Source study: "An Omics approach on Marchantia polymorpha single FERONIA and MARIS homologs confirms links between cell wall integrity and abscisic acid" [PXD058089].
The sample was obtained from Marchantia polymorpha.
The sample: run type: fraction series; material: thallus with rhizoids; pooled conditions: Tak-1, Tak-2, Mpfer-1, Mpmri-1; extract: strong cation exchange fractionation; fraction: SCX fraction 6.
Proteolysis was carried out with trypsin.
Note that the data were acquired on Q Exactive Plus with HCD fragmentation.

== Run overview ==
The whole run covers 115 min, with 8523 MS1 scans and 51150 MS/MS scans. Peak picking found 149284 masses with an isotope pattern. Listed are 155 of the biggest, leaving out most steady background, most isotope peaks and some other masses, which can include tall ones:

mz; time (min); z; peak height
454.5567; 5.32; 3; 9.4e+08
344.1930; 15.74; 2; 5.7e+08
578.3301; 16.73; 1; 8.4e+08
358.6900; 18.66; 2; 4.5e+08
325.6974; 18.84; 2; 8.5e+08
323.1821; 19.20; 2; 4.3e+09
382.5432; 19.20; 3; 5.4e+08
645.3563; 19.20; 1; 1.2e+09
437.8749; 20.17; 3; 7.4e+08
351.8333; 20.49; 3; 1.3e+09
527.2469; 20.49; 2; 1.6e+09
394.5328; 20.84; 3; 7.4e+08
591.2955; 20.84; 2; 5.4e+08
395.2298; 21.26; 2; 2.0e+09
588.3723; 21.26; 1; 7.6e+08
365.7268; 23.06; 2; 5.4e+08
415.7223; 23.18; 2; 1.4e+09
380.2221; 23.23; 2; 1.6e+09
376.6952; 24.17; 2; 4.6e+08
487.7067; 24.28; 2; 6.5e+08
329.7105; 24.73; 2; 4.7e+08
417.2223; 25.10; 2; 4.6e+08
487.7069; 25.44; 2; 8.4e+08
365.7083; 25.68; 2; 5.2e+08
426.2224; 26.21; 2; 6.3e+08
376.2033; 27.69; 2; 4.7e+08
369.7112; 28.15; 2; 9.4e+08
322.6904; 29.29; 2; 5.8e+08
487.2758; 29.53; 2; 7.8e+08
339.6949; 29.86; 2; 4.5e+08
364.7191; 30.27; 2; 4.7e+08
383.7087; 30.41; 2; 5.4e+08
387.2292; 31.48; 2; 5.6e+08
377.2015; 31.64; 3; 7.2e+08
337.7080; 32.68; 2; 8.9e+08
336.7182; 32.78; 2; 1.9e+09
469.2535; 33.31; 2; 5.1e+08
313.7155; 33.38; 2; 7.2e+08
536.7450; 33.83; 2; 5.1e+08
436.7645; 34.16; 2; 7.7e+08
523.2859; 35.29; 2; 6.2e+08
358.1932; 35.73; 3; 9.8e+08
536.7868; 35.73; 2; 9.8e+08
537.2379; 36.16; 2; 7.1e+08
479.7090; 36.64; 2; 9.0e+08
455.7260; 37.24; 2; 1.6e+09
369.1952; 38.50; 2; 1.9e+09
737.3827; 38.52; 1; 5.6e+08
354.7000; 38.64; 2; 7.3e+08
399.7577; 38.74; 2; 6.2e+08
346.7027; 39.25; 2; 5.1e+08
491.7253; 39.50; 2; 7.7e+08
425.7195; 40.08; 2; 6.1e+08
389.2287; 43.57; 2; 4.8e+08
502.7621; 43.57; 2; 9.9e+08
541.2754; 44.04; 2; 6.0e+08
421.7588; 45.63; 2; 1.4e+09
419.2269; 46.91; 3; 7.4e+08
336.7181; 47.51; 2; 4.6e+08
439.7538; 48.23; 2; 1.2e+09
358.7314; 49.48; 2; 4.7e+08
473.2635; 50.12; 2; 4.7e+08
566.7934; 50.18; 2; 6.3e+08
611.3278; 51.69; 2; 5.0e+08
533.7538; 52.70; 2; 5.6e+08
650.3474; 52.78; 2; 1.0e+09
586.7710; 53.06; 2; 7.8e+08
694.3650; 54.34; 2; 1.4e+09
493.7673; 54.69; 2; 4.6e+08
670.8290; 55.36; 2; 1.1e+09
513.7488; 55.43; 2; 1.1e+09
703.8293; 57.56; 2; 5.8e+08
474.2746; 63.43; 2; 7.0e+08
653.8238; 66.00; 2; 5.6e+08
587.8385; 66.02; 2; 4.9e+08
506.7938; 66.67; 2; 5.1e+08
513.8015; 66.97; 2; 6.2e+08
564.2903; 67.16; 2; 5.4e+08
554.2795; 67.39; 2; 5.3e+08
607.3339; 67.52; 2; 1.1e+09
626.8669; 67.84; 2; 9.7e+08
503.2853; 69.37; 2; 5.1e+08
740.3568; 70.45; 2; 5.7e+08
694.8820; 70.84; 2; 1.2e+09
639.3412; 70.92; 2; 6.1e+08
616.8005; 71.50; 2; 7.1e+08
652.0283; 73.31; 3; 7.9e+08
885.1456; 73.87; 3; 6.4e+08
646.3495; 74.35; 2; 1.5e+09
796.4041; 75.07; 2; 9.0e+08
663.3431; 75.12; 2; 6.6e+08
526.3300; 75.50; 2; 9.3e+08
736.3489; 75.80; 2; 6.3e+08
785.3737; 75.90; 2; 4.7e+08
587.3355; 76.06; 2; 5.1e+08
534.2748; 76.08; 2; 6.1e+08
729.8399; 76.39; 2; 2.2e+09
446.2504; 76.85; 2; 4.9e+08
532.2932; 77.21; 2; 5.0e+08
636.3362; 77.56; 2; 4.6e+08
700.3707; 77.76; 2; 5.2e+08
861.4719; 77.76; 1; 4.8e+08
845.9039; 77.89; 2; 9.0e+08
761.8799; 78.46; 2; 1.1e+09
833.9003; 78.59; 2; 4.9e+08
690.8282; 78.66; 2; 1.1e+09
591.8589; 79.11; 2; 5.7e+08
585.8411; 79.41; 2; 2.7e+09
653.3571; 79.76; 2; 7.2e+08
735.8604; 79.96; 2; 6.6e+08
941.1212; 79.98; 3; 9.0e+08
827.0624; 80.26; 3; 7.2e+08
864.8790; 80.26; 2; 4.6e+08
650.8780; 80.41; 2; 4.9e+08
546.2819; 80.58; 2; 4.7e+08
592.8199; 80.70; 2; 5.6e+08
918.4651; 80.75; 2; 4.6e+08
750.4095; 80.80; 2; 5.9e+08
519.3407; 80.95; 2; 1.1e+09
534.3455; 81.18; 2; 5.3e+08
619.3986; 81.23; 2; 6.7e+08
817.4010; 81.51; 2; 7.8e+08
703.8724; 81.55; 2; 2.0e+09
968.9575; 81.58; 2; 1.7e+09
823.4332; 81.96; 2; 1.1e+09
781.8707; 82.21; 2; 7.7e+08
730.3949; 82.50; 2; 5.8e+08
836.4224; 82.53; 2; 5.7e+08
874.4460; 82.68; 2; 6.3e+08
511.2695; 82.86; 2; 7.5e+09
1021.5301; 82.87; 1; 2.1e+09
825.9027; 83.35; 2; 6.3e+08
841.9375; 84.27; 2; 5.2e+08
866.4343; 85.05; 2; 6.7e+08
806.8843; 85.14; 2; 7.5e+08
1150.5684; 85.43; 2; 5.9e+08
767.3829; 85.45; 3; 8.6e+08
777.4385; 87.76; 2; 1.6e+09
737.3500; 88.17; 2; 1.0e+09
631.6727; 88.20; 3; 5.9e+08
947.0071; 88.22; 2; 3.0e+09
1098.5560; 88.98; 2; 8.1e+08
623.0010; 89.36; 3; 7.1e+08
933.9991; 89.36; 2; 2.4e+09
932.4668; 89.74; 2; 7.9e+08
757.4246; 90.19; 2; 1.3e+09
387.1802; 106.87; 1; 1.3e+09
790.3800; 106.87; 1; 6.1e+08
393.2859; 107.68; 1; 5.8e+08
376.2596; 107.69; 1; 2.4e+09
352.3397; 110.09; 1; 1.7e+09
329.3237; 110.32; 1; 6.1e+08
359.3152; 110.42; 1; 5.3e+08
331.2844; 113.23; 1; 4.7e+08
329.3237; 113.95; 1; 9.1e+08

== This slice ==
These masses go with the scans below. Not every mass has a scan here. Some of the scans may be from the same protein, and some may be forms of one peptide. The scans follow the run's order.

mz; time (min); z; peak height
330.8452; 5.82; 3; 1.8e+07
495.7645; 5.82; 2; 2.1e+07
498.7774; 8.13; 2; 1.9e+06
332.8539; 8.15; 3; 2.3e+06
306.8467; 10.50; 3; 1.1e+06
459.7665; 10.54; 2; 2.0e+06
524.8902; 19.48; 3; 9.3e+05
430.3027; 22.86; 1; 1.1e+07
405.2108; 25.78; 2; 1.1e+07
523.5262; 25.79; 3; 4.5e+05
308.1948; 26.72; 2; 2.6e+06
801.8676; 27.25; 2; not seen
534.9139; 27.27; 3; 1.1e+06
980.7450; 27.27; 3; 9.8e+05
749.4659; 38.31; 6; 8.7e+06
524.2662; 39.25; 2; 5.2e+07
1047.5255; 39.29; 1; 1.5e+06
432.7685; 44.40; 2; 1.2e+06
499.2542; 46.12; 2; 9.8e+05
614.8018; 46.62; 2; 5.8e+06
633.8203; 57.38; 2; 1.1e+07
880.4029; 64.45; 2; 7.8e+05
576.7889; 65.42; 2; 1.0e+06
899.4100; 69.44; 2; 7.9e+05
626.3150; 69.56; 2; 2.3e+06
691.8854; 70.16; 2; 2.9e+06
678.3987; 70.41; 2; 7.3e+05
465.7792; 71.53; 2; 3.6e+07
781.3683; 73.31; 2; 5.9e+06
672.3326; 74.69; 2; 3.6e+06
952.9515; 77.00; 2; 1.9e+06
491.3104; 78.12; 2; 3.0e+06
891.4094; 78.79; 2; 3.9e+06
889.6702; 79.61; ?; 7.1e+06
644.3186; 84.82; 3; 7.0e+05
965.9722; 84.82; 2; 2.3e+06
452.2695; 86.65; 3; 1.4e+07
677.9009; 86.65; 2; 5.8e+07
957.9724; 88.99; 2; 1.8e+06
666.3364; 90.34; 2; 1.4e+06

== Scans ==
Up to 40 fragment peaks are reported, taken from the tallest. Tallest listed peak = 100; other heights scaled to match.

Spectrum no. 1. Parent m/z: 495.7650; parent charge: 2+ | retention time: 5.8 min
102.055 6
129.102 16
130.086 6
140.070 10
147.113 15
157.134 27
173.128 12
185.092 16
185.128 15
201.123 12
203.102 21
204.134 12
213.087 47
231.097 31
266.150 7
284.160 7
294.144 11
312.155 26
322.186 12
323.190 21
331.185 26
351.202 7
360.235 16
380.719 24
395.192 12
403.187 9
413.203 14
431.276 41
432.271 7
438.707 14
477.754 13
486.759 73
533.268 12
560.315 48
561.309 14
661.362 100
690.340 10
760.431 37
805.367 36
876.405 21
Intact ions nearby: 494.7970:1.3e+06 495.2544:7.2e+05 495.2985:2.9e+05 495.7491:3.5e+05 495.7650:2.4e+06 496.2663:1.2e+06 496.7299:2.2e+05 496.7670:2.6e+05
Likeliest peptide: ETVTEAGRK - 0.99
Source protein: glycine--tRNA ligase (AXG93_2852s1130, A0A176WKK4)
Matched peaks:
m/z 102.055: a_1
m/z 129.102: y_1-H2O
m/z 130.086: y_1-NH3
m/z 147.113: y_1
m/z 173.128: internal-TV-CO
m/z 201.123: internal-TV
m/z 203.102: a_2
m/z 213.087: b_2-H2O
m/z 231.097: b_2
m/z 312.155: b_3-H2O
m/z 331.185: y_6^2
m/z 360.235: y_3
m/z 380.719: y_7^2
m/z 413.203: b_4-H2O
m/z 431.276: y_4
m/z 486.759: parent-H2O^2
m/z 560.315: y_5
m/z 661.362: y_6
m/z 760.431: y_7

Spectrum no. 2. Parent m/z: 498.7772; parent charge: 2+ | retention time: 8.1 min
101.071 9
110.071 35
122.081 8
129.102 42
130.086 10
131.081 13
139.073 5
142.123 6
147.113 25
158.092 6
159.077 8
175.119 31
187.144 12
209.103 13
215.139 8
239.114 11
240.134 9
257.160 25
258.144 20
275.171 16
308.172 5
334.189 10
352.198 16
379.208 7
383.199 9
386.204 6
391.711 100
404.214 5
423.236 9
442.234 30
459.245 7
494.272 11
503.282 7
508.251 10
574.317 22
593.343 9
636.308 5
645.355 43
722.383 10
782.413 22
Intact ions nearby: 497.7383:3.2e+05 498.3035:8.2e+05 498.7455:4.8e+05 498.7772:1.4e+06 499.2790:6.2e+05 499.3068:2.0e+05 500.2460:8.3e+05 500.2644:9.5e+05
Likeliest peptide: LTHAAVEQK - 0.99
Source protein: UspA domain-containing protein (AXG93_3817s1360, A0A176W1T9)
Matched peaks:
m/z 101.071: imm(Q)
m/z 110.071: imm(H)
m/z 129.102: y_1-H2O
m/z 130.086: y_1-NH3
m/z 147.113: y_1
m/z 187.144: a_2
m/z 209.103: internal-HA
m/z 215.139: b_2
m/z 239.114: internal-TH
m/z 257.160: y_2-H2O
m/z 258.144: y_2-NH3
m/z 275.171: y_2
m/z 334.189: b_3-H2O
m/z 352.198: b_3
m/z 379.208: internal-HAAV
m/z 383.199: y_7-NH3^2
m/z 386.204: y_3-H2O
m/z 391.711: y_7^2
m/z 404.214: y_3
m/z 423.236: b_4
m/z 442.234: y_8^2
m/z 494.272: b_5
m/z 503.282: y_4
m/z 574.317: y_5
m/z 593.343: b_6
m/z 645.355: y_6
m/z 722.383: b_7
m/z 782.413: y_7

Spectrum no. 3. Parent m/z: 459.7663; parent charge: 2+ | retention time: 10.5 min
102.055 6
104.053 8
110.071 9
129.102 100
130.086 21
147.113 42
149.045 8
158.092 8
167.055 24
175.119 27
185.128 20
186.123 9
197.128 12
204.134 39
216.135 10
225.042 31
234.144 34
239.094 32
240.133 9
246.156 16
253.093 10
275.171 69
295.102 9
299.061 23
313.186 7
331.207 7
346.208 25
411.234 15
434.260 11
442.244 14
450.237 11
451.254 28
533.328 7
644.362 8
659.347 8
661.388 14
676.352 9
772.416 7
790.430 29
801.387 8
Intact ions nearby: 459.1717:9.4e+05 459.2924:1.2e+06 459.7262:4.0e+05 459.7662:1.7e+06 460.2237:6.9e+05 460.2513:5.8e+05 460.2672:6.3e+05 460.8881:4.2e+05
Likeliest peptide: KEQVSISK - 0.99
Source protein: glycine--tRNA ligase (AXG93_2852s1130, A0A176WKK4)
Matched peaks:
m/z 102.055: imm(E)
m/z 129.102: y_1-H2O
m/z 130.086: y_1-NH3
m/z 147.113: y_1
m/z 216.135: y_2-H2O
m/z 234.144: y_2
m/z 240.133: b_2-H2O
m/z 434.260: y_4
m/z 451.254: parent-NH3^2
m/z 533.328: y_5
m/z 644.362: y_6-NH3
m/z 661.388: y_6
m/z 772.416: b_7
m/z 790.430: y_7

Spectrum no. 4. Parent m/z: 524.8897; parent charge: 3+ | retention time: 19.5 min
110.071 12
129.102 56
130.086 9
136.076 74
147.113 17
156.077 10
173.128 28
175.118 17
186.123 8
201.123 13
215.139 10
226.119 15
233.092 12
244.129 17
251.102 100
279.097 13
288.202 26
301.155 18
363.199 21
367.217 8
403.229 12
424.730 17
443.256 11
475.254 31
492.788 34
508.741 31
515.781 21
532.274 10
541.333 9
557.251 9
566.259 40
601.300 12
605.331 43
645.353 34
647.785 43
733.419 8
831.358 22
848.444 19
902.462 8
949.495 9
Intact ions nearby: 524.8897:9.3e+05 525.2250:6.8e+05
Likeliest peptide: DYYDGKDDTHTSR - 0.99
Source protein: Uncharacterized protein (AXG93_3822s1180, A0A176WMF6)
Matched peaks:
m/z 110.071: imm(H)
m/z 136.076: imm(Y)
m/z 175.118: y_1
m/z 186.123: internal-GK
m/z 244.129: internal-KD
m/z 251.102: a_2
m/z 279.097: b_2
m/z 301.155: y_5^2
m/z 363.199: y_3
m/z 508.741: y_9^2
m/z 557.251: y_10-H2O^2
m/z 566.259: y_10^2
m/z 601.300: y_5
m/z 647.785: y_11^2
m/z 831.358: y_7

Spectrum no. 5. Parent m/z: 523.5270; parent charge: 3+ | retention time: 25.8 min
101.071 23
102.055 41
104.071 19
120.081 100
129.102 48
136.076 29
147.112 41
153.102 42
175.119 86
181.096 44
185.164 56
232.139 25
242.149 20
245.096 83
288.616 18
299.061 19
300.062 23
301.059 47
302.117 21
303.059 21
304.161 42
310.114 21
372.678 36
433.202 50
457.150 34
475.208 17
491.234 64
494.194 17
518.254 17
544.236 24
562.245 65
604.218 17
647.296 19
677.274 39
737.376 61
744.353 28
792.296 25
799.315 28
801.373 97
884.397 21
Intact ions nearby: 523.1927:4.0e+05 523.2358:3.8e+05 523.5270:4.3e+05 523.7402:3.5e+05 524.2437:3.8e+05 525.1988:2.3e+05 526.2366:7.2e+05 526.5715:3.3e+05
Likeliest peptide: GHDM[Oxidation]FGDDDEEER as its M+1 isotope - 0.99
Source protein: OCRE domain-containing protein (Mp_4g17710, A0AAF6BAY2)
Matched peaks:
m/z 102.055: imm(E)
m/z 120.081: imm(F)
m/z 175.119: y_1
m/z 304.161: y_2
m/z 310.114: b_3
m/z 433.202: y_3
m/z 457.150: b_4
m/z 544.236: y_4-H2O
m/z 562.245: y_4
m/z 604.218: b_5
m/z 677.274: y_5
m/z 792.296: y_6

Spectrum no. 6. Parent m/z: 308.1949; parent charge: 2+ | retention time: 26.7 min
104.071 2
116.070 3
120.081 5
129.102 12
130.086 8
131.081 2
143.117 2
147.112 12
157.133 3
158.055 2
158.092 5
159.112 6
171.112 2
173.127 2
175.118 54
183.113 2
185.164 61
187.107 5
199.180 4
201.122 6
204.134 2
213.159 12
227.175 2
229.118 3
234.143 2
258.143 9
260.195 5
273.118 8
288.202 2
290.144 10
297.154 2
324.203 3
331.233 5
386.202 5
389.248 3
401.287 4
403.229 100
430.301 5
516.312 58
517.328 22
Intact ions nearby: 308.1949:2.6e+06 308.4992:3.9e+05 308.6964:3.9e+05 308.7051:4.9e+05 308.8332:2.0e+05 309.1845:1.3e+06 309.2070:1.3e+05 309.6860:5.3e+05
Likeliest peptide: VIGAAGK - 0.55
Source protein: F-box domain-containing protein (Mp_7g15500, A0AAF6BZZ3), if the peptide is right
Matched peaks:
m/z 129.102: y_1-H2O
m/z 130.086: y_1-NH3
m/z 143.117: internal-IG-CO
m/z 147.112: y_1
m/z 171.112: internal-IG
m/z 185.164: a_2
m/z 187.107: y_2-NH3
m/z 204.134: y_2
m/z 213.159: b_2
m/z 258.143: y_3-NH3
m/z 386.202: y_5-NH3
m/z 403.229: y_5
m/z 516.312: y_6

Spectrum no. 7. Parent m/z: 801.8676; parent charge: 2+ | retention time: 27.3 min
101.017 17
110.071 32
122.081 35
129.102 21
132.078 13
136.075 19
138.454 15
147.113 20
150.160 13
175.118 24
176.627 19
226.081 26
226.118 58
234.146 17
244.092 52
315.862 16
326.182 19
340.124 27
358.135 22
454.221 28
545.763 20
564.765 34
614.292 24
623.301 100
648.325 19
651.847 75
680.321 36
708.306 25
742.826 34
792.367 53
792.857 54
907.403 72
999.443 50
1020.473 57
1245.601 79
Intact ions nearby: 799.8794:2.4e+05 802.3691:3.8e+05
Likeliest peptide: ENNPQLDGSHNAHAV - 0.99
Source protein: Uncharacterized protein (AXG93_3822s1180, A0A176WMF6)
Matched peaks:
m/z 110.071: imm(H)
m/z 226.081: b_2-H2O
m/z 226.118: internal-PQ
m/z 244.092: b_2
m/z 326.182: y_3
m/z 340.124: b_3-H2O
m/z 358.135: b_3
m/z 614.292: y_12-H2O^2
m/z 623.301: y_12^2
m/z 648.325: y_6
m/z 680.321: y_13^2
m/z 792.367: y_8
m/z 792.857: parent-H2O^2
m/z 907.403: y_9
m/z 1020.473: y_10
m/z 1245.601: y_12

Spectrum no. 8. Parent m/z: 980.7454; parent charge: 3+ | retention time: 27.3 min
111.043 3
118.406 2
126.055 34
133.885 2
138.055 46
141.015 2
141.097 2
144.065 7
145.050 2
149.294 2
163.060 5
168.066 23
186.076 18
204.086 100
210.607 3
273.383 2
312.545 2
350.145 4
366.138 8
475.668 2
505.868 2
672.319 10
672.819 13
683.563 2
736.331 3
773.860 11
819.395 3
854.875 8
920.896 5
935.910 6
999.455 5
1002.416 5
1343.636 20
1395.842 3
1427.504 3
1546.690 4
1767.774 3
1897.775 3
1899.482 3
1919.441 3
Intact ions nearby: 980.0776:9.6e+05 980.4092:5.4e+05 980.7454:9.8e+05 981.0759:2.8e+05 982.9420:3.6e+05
Likeliest peptide: none found

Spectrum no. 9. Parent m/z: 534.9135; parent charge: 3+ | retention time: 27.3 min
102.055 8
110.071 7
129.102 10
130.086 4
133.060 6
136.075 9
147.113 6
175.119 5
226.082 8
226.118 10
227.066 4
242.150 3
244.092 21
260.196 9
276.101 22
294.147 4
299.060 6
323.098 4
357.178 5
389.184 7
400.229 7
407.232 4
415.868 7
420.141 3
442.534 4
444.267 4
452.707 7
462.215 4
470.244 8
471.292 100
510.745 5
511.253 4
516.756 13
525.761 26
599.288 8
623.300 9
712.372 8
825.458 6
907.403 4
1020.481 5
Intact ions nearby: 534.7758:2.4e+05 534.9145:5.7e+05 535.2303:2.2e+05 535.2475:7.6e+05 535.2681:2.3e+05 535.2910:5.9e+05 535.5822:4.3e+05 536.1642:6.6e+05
The same neutral mass as scan 7, at another charge and at about the same time. Recurring here: scan 7's b_2, y_9, y_10 and y_12^2.
Likeliest peptide: ENNPQLDGSHNAHAV - 0.90
Source protein: Uncharacterized protein (AXG93_3822s1180, A0A176WMF6)
Matched peaks:
m/z 102.055: a_1
m/z 110.071: imm(H)
m/z 226.082: b_2-H2O
m/z 227.066: b_2-NH3
m/z 244.092: b_2
m/z 415.868: y_12^3
m/z 510.745: y_10^2
m/z 623.300: y_12^2
m/z 907.403: y_9
m/z 1020.481: y_10

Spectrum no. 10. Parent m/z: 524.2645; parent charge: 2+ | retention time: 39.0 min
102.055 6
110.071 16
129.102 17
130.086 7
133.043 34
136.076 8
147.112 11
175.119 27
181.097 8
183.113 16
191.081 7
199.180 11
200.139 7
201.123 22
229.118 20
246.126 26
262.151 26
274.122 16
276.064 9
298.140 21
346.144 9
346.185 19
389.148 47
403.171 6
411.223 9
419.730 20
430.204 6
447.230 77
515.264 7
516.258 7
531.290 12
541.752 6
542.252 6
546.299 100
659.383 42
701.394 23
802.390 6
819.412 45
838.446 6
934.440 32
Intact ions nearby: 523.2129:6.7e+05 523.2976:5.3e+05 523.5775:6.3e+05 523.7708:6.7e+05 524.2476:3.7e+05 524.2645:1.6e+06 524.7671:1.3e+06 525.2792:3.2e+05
Likeliest peptide: LDC[Carbamidomethyl]LVTGNR - 0.99
Source protein: UspA domain-containing protein (AXG93_3817s1360, A0A176W1T9)
Matched peaks:
m/z 133.043: imm(C(cam))
m/z 175.119: y_1
m/z 201.123: a_2
m/z 229.118: b_2
m/z 246.126: internal-C[Carbamidomethyl]L-CO
m/z 274.122: internal-C[Carbamidomethyl]L
m/z 276.064: internal-DC[Carbamidomethyl]
m/z 346.185: y_3
m/z 389.148: b_3
m/z 430.204: y_4-NH3
m/z 447.230: y_4
m/z 515.264: parent-H2O^2
m/z 546.299: y_5
m/z 659.383: y_6
m/z 802.390: y_7-NH3
m/z 819.412: y_7
m/z 934.440: y_8

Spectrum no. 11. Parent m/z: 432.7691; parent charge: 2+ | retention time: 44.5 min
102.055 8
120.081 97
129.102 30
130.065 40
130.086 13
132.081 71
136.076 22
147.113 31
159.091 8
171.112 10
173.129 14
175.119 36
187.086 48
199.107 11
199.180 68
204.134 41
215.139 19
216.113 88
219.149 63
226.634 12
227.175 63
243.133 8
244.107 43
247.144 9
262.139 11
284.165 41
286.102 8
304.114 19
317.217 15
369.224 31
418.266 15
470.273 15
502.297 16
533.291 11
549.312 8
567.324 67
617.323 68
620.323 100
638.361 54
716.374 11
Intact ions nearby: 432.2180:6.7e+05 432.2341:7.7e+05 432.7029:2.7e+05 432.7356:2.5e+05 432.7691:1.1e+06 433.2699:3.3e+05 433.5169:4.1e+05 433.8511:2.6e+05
Likeliest peptide: LLAPTPPR - 0.99
Source protein: N-alpha-acetyltransferase 35, NatC auxiliary subunit (Mp_1g03680, A0AAF6AL66)
Matched peaks:
m/z 175.119: y_1
m/z 199.180: a_2
m/z 226.634: y_4-H2O^2
m/z 227.175: b_2
m/z 284.165: y_5^2
m/z 369.224: y_3
m/z 470.273: y_4
m/z 549.312: y_5-H2O
m/z 567.324: y_5
m/z 638.361: y_6

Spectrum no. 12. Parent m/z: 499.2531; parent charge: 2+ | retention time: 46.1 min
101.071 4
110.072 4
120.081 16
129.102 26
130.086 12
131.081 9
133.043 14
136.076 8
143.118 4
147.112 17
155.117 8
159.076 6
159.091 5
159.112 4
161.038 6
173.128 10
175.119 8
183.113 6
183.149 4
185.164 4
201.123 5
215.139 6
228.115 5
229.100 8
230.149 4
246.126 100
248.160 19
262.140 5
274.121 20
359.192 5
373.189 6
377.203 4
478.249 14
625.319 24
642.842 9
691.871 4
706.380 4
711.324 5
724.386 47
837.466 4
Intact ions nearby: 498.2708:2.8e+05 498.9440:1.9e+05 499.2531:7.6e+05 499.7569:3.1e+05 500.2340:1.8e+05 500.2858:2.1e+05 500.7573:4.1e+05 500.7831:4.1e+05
Likeliest peptide: C[Carbamidomethyl]IVFTETK - 0.99
Source protein: RNA helicase (AXG93_2121s1020, A0A176WBH0)
Matched peaks:
m/z 120.081: imm(F)
m/z 129.102: y_1-H2O
m/z 130.086: y_1-NH3
m/z 133.043: a_1
m/z 147.112: y_1
m/z 230.149: y_2-H2O
m/z 246.126: a_2
m/z 248.160: y_2
m/z 274.121: b_2
m/z 359.192: y_3-H2O
m/z 373.189: b_3
m/z 377.203: y_3
m/z 478.249: y_4
m/z 625.319: y_5
m/z 706.380: y_6-H2O
m/z 724.386: y_6
m/z 837.466: y_7

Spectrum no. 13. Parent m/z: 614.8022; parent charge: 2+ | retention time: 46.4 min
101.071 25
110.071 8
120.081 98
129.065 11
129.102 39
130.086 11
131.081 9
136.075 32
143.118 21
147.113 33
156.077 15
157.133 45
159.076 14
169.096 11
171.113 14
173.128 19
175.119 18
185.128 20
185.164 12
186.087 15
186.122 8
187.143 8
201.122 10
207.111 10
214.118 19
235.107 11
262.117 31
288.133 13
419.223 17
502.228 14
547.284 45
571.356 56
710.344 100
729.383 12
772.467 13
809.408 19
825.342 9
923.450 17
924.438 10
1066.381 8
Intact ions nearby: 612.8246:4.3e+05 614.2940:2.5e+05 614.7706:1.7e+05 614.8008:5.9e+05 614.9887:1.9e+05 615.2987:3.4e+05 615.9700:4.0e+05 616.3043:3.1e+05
Likeliest peptide: ASFNVYGASNAK - 0.99
Source protein: Uncharacterized protein (AXG93_1520s1120, A0A176VG97)
Matched peaks:
m/z 101.071: internal-GA-CO
m/z 120.081: imm(F)
m/z 129.065: internal-GA
m/z 129.102: y_1-H2O
m/z 130.086: y_1-NH3
m/z 131.081: a_2
m/z 136.075: imm(Y)
m/z 147.113: y_1
m/z 159.076: b_2
m/z 186.087: internal-NA
m/z 186.122: internal-NV-CO
m/z 201.122: y_2-NH3
m/z 207.111: internal-SF-CO
m/z 214.118: internal-NV
m/z 235.107: internal-SF
m/z 262.117: internal-FN
m/z 288.133: b_3-H2O
m/z 419.223: y_4
m/z 502.228: b_5-NH3
m/z 547.284: y_6
m/z 710.344: y_7
m/z 809.408: y_8
m/z 923.450: y_9

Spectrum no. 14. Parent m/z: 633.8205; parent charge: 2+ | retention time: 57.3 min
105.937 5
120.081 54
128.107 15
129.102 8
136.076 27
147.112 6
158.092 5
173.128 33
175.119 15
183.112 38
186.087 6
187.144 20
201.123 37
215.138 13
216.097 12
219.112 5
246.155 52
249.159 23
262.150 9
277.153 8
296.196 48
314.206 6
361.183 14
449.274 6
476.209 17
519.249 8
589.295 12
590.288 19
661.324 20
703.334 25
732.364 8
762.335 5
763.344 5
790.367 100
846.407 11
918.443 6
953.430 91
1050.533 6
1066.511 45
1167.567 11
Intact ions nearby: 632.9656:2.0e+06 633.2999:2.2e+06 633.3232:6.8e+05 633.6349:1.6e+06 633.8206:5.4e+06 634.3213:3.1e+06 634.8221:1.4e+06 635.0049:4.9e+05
Likeliest peptide: VTLYSNIDDAR - 0.99
Source protein: peptidylprolyl isomerase (AXG93_2960s1260, A0A176W7B4)
Matched peaks:
m/z 136.076: imm(Y)
m/z 158.092: y_1-NH3
m/z 173.128: a_2
m/z 175.119: y_1
m/z 183.112: b_2-H2O
m/z 187.144: internal-TL-CO
m/z 201.123: b_2
m/z 215.138: internal-TL
m/z 246.155: y_2
m/z 249.159: internal-LY-CO
m/z 277.153: internal-LY
m/z 296.196: b_3-H2O
m/z 314.206: b_3
m/z 361.183: y_3
m/z 476.209: y_4
m/z 589.295: y_5
m/z 661.324: b_6-NH3
m/z 703.334: y_6
m/z 790.367: y_7
m/z 953.430: y_8
m/z 1066.511: y_9
m/z 1167.567: y_10
Likely interfering peptide: GNKDEAFFAANAAAQESR [z=3] - y_2 262.150, y_4 519.249, y_5 590.288, y_7 732.364, b_7 762.335, y_8 846.407

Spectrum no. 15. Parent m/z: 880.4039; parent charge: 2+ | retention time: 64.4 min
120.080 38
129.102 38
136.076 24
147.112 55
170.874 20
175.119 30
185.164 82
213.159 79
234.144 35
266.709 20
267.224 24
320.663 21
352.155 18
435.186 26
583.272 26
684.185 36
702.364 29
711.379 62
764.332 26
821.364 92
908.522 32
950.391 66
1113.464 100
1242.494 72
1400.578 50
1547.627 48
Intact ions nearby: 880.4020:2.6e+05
Likeliest peptide: LVFSAEYEGGSEDAASK - 0.99
Source protein: Bet v I/Major latex protein domain-containing protein (AXG93_4776s1240, A0A176VSE8)
Matched peaks:
m/z 120.080: imm(F)
m/z 129.102: y_1-H2O
m/z 136.076: imm(Y)
m/z 147.112: y_1
m/z 185.164: a_2
m/z 213.159: b_2
m/z 234.144: y_2
m/z 435.186: internal-FSAE
m/z 764.332: y_8
m/z 821.364: y_9
m/z 950.391: y_10
m/z 1113.464: y_11
m/z 1242.494: y_12
m/z 1400.578: y_14
m/z 1547.627: y_15

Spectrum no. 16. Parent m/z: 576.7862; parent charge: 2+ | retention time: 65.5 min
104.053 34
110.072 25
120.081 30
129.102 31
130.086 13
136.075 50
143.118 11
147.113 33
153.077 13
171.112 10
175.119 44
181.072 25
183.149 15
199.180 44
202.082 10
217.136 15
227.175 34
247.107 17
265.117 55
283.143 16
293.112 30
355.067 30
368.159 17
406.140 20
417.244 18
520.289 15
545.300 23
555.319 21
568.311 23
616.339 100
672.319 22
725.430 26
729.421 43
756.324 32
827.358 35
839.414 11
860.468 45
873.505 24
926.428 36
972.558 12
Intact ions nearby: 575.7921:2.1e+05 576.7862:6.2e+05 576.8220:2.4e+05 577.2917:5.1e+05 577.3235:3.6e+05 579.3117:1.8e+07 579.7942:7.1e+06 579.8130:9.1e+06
Likeliest peptide: EYMIAQIER - 0.90
Source protein: RNA helicase (AXG93_2121s1020, A0A176WBH0)
Matched peaks:
m/z 104.053: imm(M)
m/z 136.075: imm(Y)
m/z 175.119: y_1
m/z 265.117: a_2
m/z 293.112: b_2
m/z 406.140: b_3-H2O
m/z 417.244: y_3
m/z 545.300: y_4
m/z 616.339: y_5
m/z 729.421: y_6
m/z 860.468: y_7

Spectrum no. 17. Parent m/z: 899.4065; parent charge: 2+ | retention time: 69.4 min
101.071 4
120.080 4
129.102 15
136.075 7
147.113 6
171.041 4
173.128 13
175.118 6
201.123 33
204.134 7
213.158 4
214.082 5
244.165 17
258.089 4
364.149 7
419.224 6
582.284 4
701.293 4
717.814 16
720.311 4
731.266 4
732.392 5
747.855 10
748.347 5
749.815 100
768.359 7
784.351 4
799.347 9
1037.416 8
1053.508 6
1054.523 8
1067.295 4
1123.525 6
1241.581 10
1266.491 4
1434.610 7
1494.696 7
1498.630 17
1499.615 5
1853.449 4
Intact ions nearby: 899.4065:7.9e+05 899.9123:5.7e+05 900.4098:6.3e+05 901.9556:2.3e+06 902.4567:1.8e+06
Likeliest peptide: SIVPGGEM[Oxidation]QDWYSQGK - 0.99
Source protein: Uncharacterized protein (AXG93_1520s1120, A0A176VG97)
Matched peaks:
m/z 101.071: imm(Q)
m/z 129.102: y_1-H2O
m/z 136.075: imm(Y)
m/z 147.113: y_1
m/z 173.128: a_2
m/z 201.123: b_2
m/z 204.134: y_2
m/z 213.158: internal-IV
m/z 419.224: y_4
m/z 582.284: y_5
m/z 701.293: y_12^2
m/z 717.814: y_13-CH4SO^2
m/z 749.815: y_13^2
m/z 768.359: y_6
m/z 799.347: y_14^2
m/z 1498.630: y_13

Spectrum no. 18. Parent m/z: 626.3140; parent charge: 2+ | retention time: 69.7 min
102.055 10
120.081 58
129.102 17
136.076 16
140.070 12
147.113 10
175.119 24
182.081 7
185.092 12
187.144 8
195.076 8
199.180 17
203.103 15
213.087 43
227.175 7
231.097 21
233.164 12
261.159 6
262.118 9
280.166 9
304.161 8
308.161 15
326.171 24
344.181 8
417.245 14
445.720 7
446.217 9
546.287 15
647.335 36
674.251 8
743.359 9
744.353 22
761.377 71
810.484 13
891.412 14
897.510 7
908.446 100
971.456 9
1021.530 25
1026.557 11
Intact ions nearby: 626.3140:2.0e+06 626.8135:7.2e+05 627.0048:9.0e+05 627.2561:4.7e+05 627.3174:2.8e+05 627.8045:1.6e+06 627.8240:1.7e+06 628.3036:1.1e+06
Likeliest peptide: ETIFNTELER - 0.99
Source protein: N-alpha-acetyltransferase 35, NatC auxiliary subunit (Mp_1g03680, A0AAF6AL66)
Matched peaks:
m/z 102.055: a_1
m/z 120.081: imm(F)
m/z 175.119: y_1
m/z 203.103: a_2
m/z 213.087: b_2-H2O
m/z 231.097: b_2
m/z 233.164: internal-IF-CO
m/z 261.159: internal-IF
m/z 262.118: internal-FN
m/z 304.161: y_2
m/z 326.171: b_3-H2O
m/z 344.181: b_3
m/z 417.245: y_3
m/z 445.720: y_7-H2O^2
m/z 446.217: y_7-NH3^2
m/z 546.287: y_4
m/z 647.335: y_5
m/z 744.353: y_6-NH3
m/z 761.377: y_6
m/z 891.412: y_7-NH3
m/z 908.446: y_7
m/z 1021.530: y_8

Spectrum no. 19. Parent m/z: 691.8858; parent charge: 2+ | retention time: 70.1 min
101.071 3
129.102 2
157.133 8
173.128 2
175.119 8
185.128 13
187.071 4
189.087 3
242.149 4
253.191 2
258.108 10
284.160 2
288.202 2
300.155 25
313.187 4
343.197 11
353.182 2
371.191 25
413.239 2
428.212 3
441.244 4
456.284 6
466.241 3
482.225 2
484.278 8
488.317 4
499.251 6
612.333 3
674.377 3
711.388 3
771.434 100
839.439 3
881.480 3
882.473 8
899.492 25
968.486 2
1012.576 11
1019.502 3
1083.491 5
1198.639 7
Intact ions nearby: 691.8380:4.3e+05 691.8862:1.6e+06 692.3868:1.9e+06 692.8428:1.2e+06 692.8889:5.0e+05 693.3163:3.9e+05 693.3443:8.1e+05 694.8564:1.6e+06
Likeliest peptide: IADALQPGETVLR - 0.99
Source protein: OCRE domain-containing protein (Mp_4g17710, A0AAF6BAY2)
Matched peaks:
m/z 101.071: imm(Q)
m/z 157.133: a_2
m/z 175.119: y_1
m/z 185.128: b_2
m/z 187.071: internal-AD
m/z 242.149: internal-LQ
m/z 258.108: internal-ADA
m/z 288.202: y_2
m/z 300.155: b_3
m/z 313.187: internal-ALQ
m/z 343.197: a_4
m/z 353.182: b_4-H2O
m/z 371.191: b_4
m/z 428.212: internal-DALQ
m/z 441.244: y_8-H2O^2
m/z 456.284: a_5
m/z 484.278: b_5
m/z 488.317: y_4
m/z 612.333: b_6
m/z 674.377: y_6
m/z 771.434: y_7
m/z 881.480: y_8-H2O
m/z 882.473: y_8-NH3
m/z 899.492: y_8
m/z 1012.576: y_9
m/z 1198.639: y_11

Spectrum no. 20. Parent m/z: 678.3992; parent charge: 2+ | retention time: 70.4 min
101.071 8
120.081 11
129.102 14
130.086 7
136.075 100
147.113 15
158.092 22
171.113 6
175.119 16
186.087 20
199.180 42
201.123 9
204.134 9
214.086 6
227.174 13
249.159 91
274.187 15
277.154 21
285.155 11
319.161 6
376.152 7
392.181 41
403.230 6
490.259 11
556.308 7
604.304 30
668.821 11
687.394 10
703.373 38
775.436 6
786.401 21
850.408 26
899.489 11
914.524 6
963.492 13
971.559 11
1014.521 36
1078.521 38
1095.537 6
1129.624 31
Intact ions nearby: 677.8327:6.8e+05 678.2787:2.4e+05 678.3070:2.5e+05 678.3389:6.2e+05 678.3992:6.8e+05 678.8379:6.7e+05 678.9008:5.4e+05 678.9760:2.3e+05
Likeliest peptide: IIGTGGAVIQGIEK - 0.90
Source protein: CCHC-type domain-containing protein (Mp_7g09390, A0AAF6BXR7)
Matched peaks:
m/z 101.071: imm(Q)
m/z 129.102: y_1-H2O
m/z 130.086: y_1-NH3
m/z 147.113: y_1
m/z 199.180: a_2
m/z 227.174: b_2
m/z 556.308: y_5-H2O
m/z 687.394: y_6
m/z 914.524: y_9
m/z 971.559: y_10
m/z 1129.624: y_12

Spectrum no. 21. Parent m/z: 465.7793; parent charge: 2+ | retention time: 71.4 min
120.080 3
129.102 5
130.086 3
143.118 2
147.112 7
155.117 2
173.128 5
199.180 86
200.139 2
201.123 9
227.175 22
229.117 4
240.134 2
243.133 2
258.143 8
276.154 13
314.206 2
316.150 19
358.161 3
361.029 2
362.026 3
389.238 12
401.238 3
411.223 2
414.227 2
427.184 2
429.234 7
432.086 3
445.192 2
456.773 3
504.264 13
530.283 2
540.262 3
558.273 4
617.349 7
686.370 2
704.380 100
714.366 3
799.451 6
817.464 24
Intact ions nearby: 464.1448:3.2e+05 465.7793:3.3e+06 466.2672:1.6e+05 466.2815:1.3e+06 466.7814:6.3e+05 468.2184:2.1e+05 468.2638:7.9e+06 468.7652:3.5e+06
Likeliest peptide: LLSIDLEK - 0.99
Source protein: Bet v I/Major latex protein domain-containing protein (AXG93_4776s1240, A0A176VSE8)
Matched peaks:
m/z 129.102: y_1-H2O
m/z 130.086: y_1-NH3
m/z 147.112: y_1
m/z 173.128: internal-LS-CO
m/z 199.180: a_2
m/z 201.123: internal-LS
m/z 227.175: b_2
m/z 229.117: internal-ID
m/z 243.133: internal-LE
m/z 258.143: y_2-H2O
m/z 276.154: y_2
m/z 314.206: b_3
m/z 316.150: internal-SID
m/z 358.161: internal-DLE
m/z 389.238: y_3
m/z 429.234: internal-LSID
m/z 456.773: parent-H2O^2
m/z 504.264: y_4
m/z 617.349: y_5
m/z 686.370: y_6-H2O
m/z 704.380: y_6
m/z 799.451: y_7-H2O
m/z 817.464: y_7

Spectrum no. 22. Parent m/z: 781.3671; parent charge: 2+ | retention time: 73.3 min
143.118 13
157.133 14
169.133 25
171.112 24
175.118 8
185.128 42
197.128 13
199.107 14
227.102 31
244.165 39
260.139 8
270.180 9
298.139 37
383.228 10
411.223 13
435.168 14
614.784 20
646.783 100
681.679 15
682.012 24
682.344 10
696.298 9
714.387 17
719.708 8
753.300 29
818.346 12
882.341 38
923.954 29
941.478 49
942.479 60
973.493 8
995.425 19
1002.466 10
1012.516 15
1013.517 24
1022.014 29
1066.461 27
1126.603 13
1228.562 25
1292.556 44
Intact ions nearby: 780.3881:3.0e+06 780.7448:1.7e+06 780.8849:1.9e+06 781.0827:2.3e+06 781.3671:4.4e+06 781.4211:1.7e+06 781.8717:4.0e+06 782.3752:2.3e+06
Likeliest peptide: GLVPEAIEGGM[Oxidation]EGMR - 0.50 / GLVPEAIEGGMEGM[Oxidation]R - 0.40
The peaks do not settle the modification site.
Source protein: peptidylprolyl isomerase (AXG93_2960s1260, A0A176W7B4)
Matched peaks (first sequence):
m/z 143.118: a_2
m/z 171.112: b_2
m/z 175.118: y_1
m/z 270.180: b_3
m/z 298.139: internal-PEA
m/z 411.223: internal-PEAI
m/z 614.784: y_12-CH4SO^2
m/z 646.783: y_12^2
m/z 753.300: y_7
m/z 818.346: y_8-CH4SO
m/z 882.341: y_8
m/z 995.425: y_9
m/z 1002.466: y_10-CH4SO
m/z 1066.461: y_10
m/z 1228.562: y_12-CH4SO
m/z 1292.556: y_12

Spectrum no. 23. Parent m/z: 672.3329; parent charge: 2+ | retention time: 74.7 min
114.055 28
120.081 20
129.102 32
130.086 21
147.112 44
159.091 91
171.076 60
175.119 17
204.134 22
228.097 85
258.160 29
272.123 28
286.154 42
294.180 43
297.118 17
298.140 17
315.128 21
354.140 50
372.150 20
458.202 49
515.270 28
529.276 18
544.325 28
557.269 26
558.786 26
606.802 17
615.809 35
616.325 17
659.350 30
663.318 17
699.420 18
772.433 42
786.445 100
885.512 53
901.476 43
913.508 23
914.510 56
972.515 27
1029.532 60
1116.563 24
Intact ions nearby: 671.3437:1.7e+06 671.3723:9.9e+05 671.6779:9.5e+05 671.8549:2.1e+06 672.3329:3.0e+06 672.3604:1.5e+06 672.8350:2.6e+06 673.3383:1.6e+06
Likeliest peptide: [Acetyl]-AGGSGAEIDHIFK - 0.99
Source protein: Uncharacterized protein (AXG93_1247s1140, A0A176WQF8)
Matched peaks:
m/z 114.055: b_1
m/z 120.081: imm(F)
m/z 129.102: y_1-H2O
m/z 130.086: y_1-NH3
m/z 147.112: y_1
m/z 171.076: b_2
m/z 228.097: b_3
m/z 294.180: y_2
m/z 297.118: b_4-H2O
m/z 315.128: b_4
m/z 354.140: b_5-H2O
m/z 372.150: b_5
m/z 515.270: y_9^2
m/z 544.325: y_4
m/z 558.786: y_10^2
m/z 606.802: y_12-H2O^2
m/z 615.809: y_12^2
m/z 659.350: y_5
m/z 772.433: y_6
m/z 901.476: y_7
m/z 972.515: y_8
m/z 1029.532: y_9
m/z 1116.563: y_10
Likely interfering peptide: GDVWVIGAQNVGK [z=2] - y_2 204.134, b_3 272.123, b_4 458.202, b_5 557.269, y_8 786.445, y_9 885.512

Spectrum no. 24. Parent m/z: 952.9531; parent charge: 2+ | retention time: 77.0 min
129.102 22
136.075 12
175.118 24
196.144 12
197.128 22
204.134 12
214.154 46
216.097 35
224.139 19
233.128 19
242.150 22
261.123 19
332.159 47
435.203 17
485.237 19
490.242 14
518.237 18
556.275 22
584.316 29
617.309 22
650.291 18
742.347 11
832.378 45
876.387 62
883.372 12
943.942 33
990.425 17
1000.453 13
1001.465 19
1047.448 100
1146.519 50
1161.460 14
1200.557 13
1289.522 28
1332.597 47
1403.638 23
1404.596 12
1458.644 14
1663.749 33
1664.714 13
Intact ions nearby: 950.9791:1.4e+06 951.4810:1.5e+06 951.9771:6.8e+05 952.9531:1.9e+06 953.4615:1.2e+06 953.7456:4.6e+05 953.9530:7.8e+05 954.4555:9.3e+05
Likeliest peptide: QLPYAWVGNPESQC[Carbamidomethyl]AGK - 0.99
Source protein: Uncharacterized protein (AXG93_2374s1120, A0A176WH43)
Matched peaks:
m/z 129.102: y_1-H2O
m/z 136.075: imm(Y)
m/z 204.134: y_2
m/z 214.154: a_2
m/z 216.097: internal-SQ
m/z 224.139: b_2-H2O
m/z 233.128: internal-PY-CO
m/z 242.150: b_2
m/z 261.123: internal-PY
m/z 332.159: internal-PYA
m/z 435.203: y_4
m/z 485.237: b_4-NH3
m/z 518.237: internal-PYAW
m/z 556.275: b_5-NH3
m/z 617.309: internal-PYAWV
m/z 650.291: y_6
m/z 742.347: b_6-NH3
m/z 832.378: y_15^2
m/z 876.387: y_8
m/z 943.942: parent-H2O^2
m/z 990.425: y_9
m/z 1047.448: y_10
m/z 1146.519: y_11
m/z 1332.597: y_12
m/z 1403.638: y_13
m/z 1663.749: y_15

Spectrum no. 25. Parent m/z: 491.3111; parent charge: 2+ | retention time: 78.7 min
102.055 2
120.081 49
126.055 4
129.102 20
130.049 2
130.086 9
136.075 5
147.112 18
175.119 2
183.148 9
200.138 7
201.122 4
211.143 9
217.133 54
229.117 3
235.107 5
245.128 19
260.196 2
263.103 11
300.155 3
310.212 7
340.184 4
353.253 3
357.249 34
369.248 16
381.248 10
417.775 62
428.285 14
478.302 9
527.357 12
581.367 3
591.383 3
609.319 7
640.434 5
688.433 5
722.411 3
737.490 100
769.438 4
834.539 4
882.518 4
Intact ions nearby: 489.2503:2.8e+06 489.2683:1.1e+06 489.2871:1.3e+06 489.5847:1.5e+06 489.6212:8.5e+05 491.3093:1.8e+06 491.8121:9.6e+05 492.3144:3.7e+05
Likeliest peptide: FPPIVAPIK - 0.99
Source protein: glycine--tRNA ligase (AXG93_2852s1130, A0A176WKK4)
Matched peaks:
m/z 120.081: imm(F)
m/z 129.102: y_1-H2O
m/z 130.086: y_1-NH3
m/z 147.112: y_1
m/z 183.148: internal-PI-CO
m/z 211.143: internal-PI
m/z 217.133: a_2
m/z 245.128: b_2
m/z 260.196: y_2
m/z 310.212: internal-PIV
m/z 357.249: y_3
m/z 369.248: y_7^2
m/z 381.248: internal-PIVA
m/z 417.775: y_8^2
m/z 428.285: y_4
m/z 478.302: internal-PPIVA
m/z 527.357: y_5
m/z 591.383: internal-PIVAPI
m/z 640.434: y_6
m/z 737.490: y_7
m/z 834.539: y_8

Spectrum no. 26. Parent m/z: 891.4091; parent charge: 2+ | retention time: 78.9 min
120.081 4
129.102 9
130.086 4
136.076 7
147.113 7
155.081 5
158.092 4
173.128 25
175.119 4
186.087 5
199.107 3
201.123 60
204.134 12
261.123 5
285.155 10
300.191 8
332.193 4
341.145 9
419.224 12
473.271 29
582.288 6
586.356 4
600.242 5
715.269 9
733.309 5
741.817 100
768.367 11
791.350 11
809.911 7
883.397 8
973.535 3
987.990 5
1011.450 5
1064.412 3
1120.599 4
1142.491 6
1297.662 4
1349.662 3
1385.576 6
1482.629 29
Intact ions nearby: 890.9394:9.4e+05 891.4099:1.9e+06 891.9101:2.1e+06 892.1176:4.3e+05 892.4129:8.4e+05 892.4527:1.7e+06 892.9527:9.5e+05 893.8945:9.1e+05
Relative to scan 17, this peptide measures about 15.99 Da lighter. Shared peaks include that scan's b_2, y_1, y_2, y_4, y_5 and y_6. Moved by the same mass, divided by the ion's charge: scan 17's y_13 to 1482.629, y_13^2 to 741.817, y_14^2 to 791.350.
Likeliest peptide: SIVPGGEMQDWYSQGK - 0.99
Source protein: Uncharacterized protein (AXG93_1520s1120, A0A176VG97)
Matched peaks:
m/z 129.102: y_1-H2O
m/z 130.086: y_1-NH3
m/z 136.076: imm(Y)
m/z 147.113: y_1
m/z 155.081: internal-PG
m/z 158.092: internal-QG-CO
m/z 173.128: a_2
m/z 186.087: internal-QG
m/z 201.123: b_2
m/z 204.134: y_2
m/z 300.191: b_3
m/z 332.193: y_3
m/z 341.145: internal-PGGE
m/z 419.224: y_4
m/z 582.288: y_5
m/z 600.242: internal-PGGEMQ
m/z 733.309: y_13-NH3^2
m/z 741.817: y_13^2
m/z 768.367: y_6
m/z 791.350: y_14^2
m/z 883.397: y_7
m/z 1011.450: y_8
m/z 1142.491: y_9
m/z 1385.576: y_12
m/z 1482.629: y_13

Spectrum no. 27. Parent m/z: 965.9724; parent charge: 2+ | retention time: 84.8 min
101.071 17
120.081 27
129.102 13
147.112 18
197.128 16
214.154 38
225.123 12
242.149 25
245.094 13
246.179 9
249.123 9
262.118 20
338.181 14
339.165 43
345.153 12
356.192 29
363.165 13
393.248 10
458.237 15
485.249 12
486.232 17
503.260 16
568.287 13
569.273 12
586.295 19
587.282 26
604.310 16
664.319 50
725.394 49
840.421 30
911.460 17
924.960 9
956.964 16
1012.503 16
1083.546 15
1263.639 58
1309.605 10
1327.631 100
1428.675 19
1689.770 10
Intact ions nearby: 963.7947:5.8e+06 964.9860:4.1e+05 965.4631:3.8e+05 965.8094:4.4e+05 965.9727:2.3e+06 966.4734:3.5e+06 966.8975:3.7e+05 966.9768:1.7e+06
Likeliest peptide: QINFTPM[Oxidation]ATAN[Deamidated]GGFAFVK - 0.95
Source protein: Bet v I/Major latex protein domain-containing protein (AXG93_4776s1240, A0A176VSE8)
Matched peaks:
m/z 101.071: a_1
m/z 120.081: imm(F)
m/z 129.102: y_1-H2O
m/z 147.112: y_1
m/z 214.154: a_2
m/z 225.123: b_2-NH3
m/z 242.149: b_2
m/z 245.094: internal-PM[Oxidation]
m/z 246.179: y_2
m/z 249.123: internal-FT
m/z 262.118: internal-NF
m/z 338.181: b_3-H2O
m/z 339.165: b_3-NH3
m/z 345.153: internal-NFT-H2O
m/z 356.192: b_3
m/z 363.165: internal-NFT
m/z 393.248: y_3
m/z 485.249: b_4-H2O
m/z 486.232: b_4-NH3
m/z 503.260: b_4
m/z 586.295: b_5-H2O
m/z 587.282: b_5-NH3
m/z 604.310: b_5
m/z 664.319: y_13^2
m/z 725.394: y_7
m/z 840.421: y_8
m/z 911.460: y_9
m/z 956.964: parent-H2O^2
m/z 1012.503: y_10
m/z 1083.546: y_11
m/z 1263.639: y_13-CH4SO
m/z 1327.631: y_13
m/z 1428.675: y_14

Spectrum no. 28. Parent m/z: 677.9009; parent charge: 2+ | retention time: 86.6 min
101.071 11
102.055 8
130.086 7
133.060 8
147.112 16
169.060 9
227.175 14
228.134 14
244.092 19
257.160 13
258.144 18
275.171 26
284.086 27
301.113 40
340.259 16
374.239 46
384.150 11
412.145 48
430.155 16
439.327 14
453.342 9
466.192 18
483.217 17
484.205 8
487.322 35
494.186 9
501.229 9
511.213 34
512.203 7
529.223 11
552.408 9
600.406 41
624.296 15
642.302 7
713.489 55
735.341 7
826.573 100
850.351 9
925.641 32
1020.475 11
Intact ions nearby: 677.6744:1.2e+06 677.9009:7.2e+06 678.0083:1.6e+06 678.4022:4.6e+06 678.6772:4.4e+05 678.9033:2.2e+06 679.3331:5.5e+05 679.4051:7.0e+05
Likeliest peptide: EGDQVLLLIVQK - 0.99
Source protein: UspA domain-containing protein (AXG93_3817s1360, A0A176W1T9)
Matched peaks:
m/z 101.071: imm(Q)
m/z 102.055: a_1
m/z 130.086: y_1-NH3
m/z 147.112: y_1
m/z 169.060: b_2-H2O
m/z 227.175: internal-LL
m/z 228.134: internal-QV
m/z 244.092: internal-DQ
m/z 257.160: y_2-H2O
m/z 258.144: y_2-NH3
m/z 275.171: y_2
m/z 284.086: b_3-H2O
m/z 301.113: internal-GDQ
m/z 340.259: internal-LLL
m/z 374.239: y_3
m/z 412.145: b_4-H2O
m/z 430.155: b_4
m/z 439.327: internal-VLLL
m/z 453.342: internal-LLLI
m/z 487.322: y_4
m/z 501.229: a_5
m/z 511.213: b_5-H2O
m/z 529.223: b_5
m/z 600.406: y_5
m/z 624.296: b_6-H2O
m/z 642.302: b_6
m/z 713.489: y_6
m/z 826.573: y_7
m/z 925.641: y_8

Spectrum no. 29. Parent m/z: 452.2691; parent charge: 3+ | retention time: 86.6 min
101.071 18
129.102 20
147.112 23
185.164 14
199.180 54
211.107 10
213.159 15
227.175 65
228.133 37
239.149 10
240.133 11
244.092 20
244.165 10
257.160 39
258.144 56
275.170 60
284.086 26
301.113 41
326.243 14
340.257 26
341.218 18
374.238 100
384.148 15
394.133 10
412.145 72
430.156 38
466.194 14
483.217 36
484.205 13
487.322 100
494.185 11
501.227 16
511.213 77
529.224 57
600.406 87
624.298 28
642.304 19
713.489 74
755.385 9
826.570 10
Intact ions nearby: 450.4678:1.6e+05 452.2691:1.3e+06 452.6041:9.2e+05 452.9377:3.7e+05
Same neutral mass as scan 28, at another charge and at about the same time. The peaks in common include that scan's b_6, y_1, y_2, y_3, y_4, y_5, y_6 and y_7.
Likeliest peptide: EGDQVLLLIVQK - 0.99
Source protein: UspA domain-containing protein (AXG93_3817s1360, A0A176W1T9)
Matched peaks:
m/z 101.071: imm(Q)
m/z 129.102: y_1-H2O
m/z 147.112: y_1
m/z 185.164: internal-VL-CO
m/z 199.180: internal-LL-CO
m/z 213.159: internal-VL
m/z 227.175: internal-LL
m/z 228.133: internal-QV
m/z 244.092: internal-DQ
m/z 244.165: y_4^2
m/z 257.160: y_2-H2O
m/z 258.144: y_2-NH3
m/z 275.170: y_2
m/z 284.086: b_3-H2O
m/z 301.113: internal-GDQ
m/z 326.243: internal-VLL
m/z 340.257: internal-LLL
m/z 341.218: internal-QVL
m/z 374.238: y_3
m/z 412.145: b_4-H2O
m/z 430.156: b_4
m/z 487.322: y_4
m/z 501.227: a_5
m/z 511.213: b_5-H2O
m/z 529.224: b_5
m/z 600.406: y_5
m/z 624.298: b_6-H2O
m/z 642.304: b_6
m/z 713.489: y_6
m/z 755.385: b_7
m/z 826.570: y_7

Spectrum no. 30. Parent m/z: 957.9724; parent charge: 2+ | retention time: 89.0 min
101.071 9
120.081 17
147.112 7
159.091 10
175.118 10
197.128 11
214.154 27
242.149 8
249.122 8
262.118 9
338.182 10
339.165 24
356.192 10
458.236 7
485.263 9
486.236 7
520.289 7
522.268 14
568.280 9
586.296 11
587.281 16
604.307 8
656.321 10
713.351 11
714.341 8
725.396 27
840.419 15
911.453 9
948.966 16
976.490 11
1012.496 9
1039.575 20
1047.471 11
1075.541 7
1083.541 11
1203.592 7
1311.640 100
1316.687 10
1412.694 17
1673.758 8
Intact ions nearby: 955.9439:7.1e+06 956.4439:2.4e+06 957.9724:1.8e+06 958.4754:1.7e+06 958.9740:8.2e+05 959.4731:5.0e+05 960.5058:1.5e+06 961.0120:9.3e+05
Against scan 27, this peptide measures about 16.00 Da lighter. The peaks in common include scan 27's b_3, b_5, y_1, y_7, y_8, y_9, y_10 and y_11. Shifted by that mass, divided by the ion's charge: that scan's y_13 to 1311.640, y_13^2 to 656.321, y_14 to 1412.694.
Likeliest peptide: QINFTPMATAN[Deamidated]GGFAFVK - 0.99
Source protein: Bet v I/Major latex protein domain-containing protein (AXG93_4776s1240, A0A176VSE8)
Matched peaks:
m/z 101.071: a_1
m/z 120.081: imm(F)
m/z 147.112: y_1
m/z 214.154: a_2
m/z 242.149: b_2
m/z 249.122: internal-FT
m/z 262.118: internal-NF
m/z 338.182: b_3-H2O
m/z 339.165: b_3-NH3
m/z 356.192: b_3
m/z 486.236: b_4-NH3
m/z 586.296: b_5-H2O
m/z 587.281: b_5-NH3
m/z 604.307: b_5
m/z 656.321: y_13^2
m/z 725.396: y_7
m/z 840.419: y_8
m/z 911.453: y_9
m/z 948.966: parent-H2O^2
m/z 1012.496: y_10
m/z 1083.541: y_11
m/z 1311.640: y_13
m/z 1412.694: y_14

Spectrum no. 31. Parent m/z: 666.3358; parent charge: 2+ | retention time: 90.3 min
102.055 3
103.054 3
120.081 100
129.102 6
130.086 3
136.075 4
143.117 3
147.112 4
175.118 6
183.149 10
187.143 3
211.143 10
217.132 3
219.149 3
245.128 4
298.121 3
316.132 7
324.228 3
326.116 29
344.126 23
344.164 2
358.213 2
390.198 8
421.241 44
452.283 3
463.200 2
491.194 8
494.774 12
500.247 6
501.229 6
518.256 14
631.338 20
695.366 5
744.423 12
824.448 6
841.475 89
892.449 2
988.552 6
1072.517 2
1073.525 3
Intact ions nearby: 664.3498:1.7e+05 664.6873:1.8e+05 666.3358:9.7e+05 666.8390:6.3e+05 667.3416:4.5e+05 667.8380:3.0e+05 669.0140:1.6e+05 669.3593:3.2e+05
Likeliest peptide: C[Pyro-carbamidomethyl]TVFPLIQNEK - 0.70
Source protein: glycine--tRNA ligase (AXG93_2852s1130, A0A176WKK4), if the peptide is right
Matched peaks:
m/z 102.055: imm(E)
m/z 120.081: imm(F)
m/z 129.102: y_1-H2O
m/z 130.086: y_1-NH3
m/z 147.112: y_1
m/z 183.149: internal-PL-CO
m/z 211.143: internal-PL
m/z 217.132: internal-FP-CO
m/z 245.128: internal-FP
m/z 316.132: a_3
m/z 324.228: internal-PLI
m/z 326.116: b_3-H2O
m/z 344.126: b_3
m/z 358.213: internal-FPL
m/z 390.198: y_3
m/z 421.241: y_7^2
m/z 452.283: internal-PLIQ
m/z 463.200: a_4
m/z 491.194: b_4
m/z 494.774: y_8^2
m/z 500.247: y_4-H2O
m/z 501.229: y_4-NH3
m/z 518.256: y_4
m/z 631.338: y_5
m/z 695.366: internal-PLIQNE
m/z 744.423: y_6
m/z 824.448: y_7-NH3
m/z 841.475: y_7
m/z 988.552: y_8

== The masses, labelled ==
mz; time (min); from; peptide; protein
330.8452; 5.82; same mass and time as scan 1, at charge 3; ETVTEAGRK; glycine--tRNA ligase (A0A176WKK4)
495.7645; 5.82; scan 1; ETVTEAGRK; glycine--tRNA ligase (A0A176WKK4)
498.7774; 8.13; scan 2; LTHAAVEQK; UspA domain-containing protein (A0A176W1T9)
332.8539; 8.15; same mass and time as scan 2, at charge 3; LTHAAVEQK; UspA domain-containing protein (A0A176W1T9)
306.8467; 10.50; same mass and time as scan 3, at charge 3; KEQVSISK; glycine--tRNA ligase (A0A176WKK4)
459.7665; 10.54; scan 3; KEQVSISK; glycine--tRNA ligase (A0A176WKK4)
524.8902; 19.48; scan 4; DYYDGKDDTHTSR; Uncharacterized protein (A0A176WMF6)
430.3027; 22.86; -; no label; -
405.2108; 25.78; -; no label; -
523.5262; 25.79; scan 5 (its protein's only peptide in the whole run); GHDM[Oxidation]FGDDDEEER as its M+1 isotope; OCRE domain-containing protein (A0AAF6BAY2) (rests on one peptide)
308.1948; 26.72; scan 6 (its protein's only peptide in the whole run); VIGAAGK (uncertain); F-box domain-containing protein (A0AAF6BZZ3), if the peptide is right (rests on one peptide)
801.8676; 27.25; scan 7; ENNPQLDGSHNAHAV; Uncharacterized protein (A0A176WMF6)
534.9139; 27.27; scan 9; ENNPQLDGSHNAHAV; Uncharacterized protein (A0A176WMF6)
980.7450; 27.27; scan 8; no label; -
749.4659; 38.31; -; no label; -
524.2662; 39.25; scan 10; LDC[Carbamidomethyl]LVTGNR; UspA domain-containing protein (A0A176W1T9)
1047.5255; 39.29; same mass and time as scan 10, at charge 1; LDC[Carbamidomethyl]LVTGNR; UspA domain-containing protein (A0A176W1T9)
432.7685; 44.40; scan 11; LLAPTPPR; N-alpha-acetyltransferase 35, NatC auxiliary subunit (A0AAF6AL66)
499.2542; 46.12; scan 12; C[Carbamidomethyl]IVFTETK; RNA helicase (A0A176WBH0)
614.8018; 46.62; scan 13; ASFNVYGASNAK; Uncharacterized protein (A0A176VG97)
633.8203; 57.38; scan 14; VTLYSNIDDAR; peptidylprolyl isomerase (A0A176W7B4)
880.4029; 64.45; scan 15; LVFSAEYEGGSEDAASK; Bet v I/Major latex protein domain-containing protein (A0A176VSE8)
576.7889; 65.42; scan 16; EYMIAQIER; RNA helicase (A0A176WBH0)
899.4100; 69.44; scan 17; SIVPGGEM[Oxidation]QDWYSQGK; Uncharacterized protein (A0A176VG97)
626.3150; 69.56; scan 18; ETIFNTELER; N-alpha-acetyltransferase 35, NatC auxiliary subunit (A0AAF6AL66)
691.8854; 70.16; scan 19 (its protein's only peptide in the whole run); IADALQPGETVLR; OCRE domain-containing protein (A0AAF6BAY2) (rests on one peptide)
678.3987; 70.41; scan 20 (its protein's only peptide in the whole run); IIGTGGAVIQGIEK; CCHC-type domain-containing protein (A0AAF6BXR7) (rests on one peptide)
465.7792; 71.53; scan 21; LLSIDLEK; Bet v I/Major latex protein domain-containing protein (A0A176VSE8)
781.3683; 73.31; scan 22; GLVPEAIEGGM[Oxidation]EGMR (site uncertain); peptidylprolyl isomerase (A0A176W7B4)
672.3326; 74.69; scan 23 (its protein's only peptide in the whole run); [Acetyl]-AGGSGAEIDHIFK; Uncharacterized protein (A0A176WQF8) (rests on one peptide)
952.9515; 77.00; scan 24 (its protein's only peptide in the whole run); QLPYAWVGNPESQC[Carbamidomethyl]AGK; Uncharacterized protein (A0A176WH43) (rests on one peptide)
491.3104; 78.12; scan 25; FPPIVAPIK; glycine--tRNA ligase (A0A176WKK4)
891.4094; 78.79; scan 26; SIVPGGEMQDWYSQGK; Uncharacterized protein (A0A176VG97)
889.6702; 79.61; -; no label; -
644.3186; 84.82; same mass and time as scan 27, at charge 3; QINFTPM[Oxidation]ATAN[Deamidated]GGFAFVK; Bet v I/Major latex protein domain-containing protein (A0A176VSE8)
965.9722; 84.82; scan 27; QINFTPM[Oxidation]ATAN[Deamidated]GGFAFVK; Bet v I/Major latex protein domain-containing protein (A0A176VSE8)
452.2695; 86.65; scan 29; EGDQVLLLIVQK; UspA domain-containing protein (A0A176W1T9)
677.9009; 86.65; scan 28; EGDQVLLLIVQK; UspA domain-containing protein (A0A176W1T9)
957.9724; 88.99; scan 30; QINFTPMATAN[Deamidated]GGFAFVK; Bet v I/Major latex protein domain-containing protein (A0A176VSE8)
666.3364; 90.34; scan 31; C[Pyro-carbamidomethyl]TVFPLIQNEK (uncertain); glycine--tRNA ligase (A0A176WKK4), if the peptide is right

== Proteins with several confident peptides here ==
- Scans 1, 3 and 25: 3 peptides of glycine--tRNA ligase (AXG93_2852s1130, A0A176WKK4). These scans cover residues 516-532 and 573-581 of its 696 residues. Scan 31 may belong here too.
- Scans 2, 10, 28 and 29: 3 peptides of UspA domain-containing protein (AXG93_3817s1360, A0A176W1T9). These scans cover residues 180-191 and 261-278 of its 313 residues.
- Scans 4, 7 and 9: 2 peptides of Uncharacterized protein (AXG93_3822s1180, A0A176WMF6). These scans cover residues 135-147 and 330-344 of its 344 residues.
- Scans 5 and 19: 2 peptides of OCRE domain-containing protein (Mp_4g17710, A0AAF6BAY2). These scans cover residues 194-206 and 321-333 of its 407 residues.
- Scans 11 and 18: 2 peptides of N-alpha-acetyltransferase 35, NatC auxiliary subunit (Mp_1g03680, A0AAF6AL66). These scans cover residues 325-332 and 622-631 of its 753 residues.
- Scans 12 and 16: 2 peptides of RNA helicase (AXG93_2121s1020, A0A176WBH0). These scans cover residues 363-370 and 467-475 of its 679 residues.
- Scans 13, 17 and 26: 2 peptides of Uncharacterized protein (AXG93_1520s1120, A0A176VG97). These scans cover residues 148-163 and 325-336 of its 409 residues.
- Scans 14 and 22: 2 peptides of peptidylprolyl isomerase (AXG93_2960s1260, A0A176W7B4). These scans cover residues 86-96 and 177-191 of its 247 residues.
- Scans 15, 21, 27 and 30: 3 peptides of Bet v I/Major latex protein domain-containing protein (AXG93_4776s1240, A0A176VSE8). These scans cover residues 37-54, 57-64 and 101-117 of its 141 residues.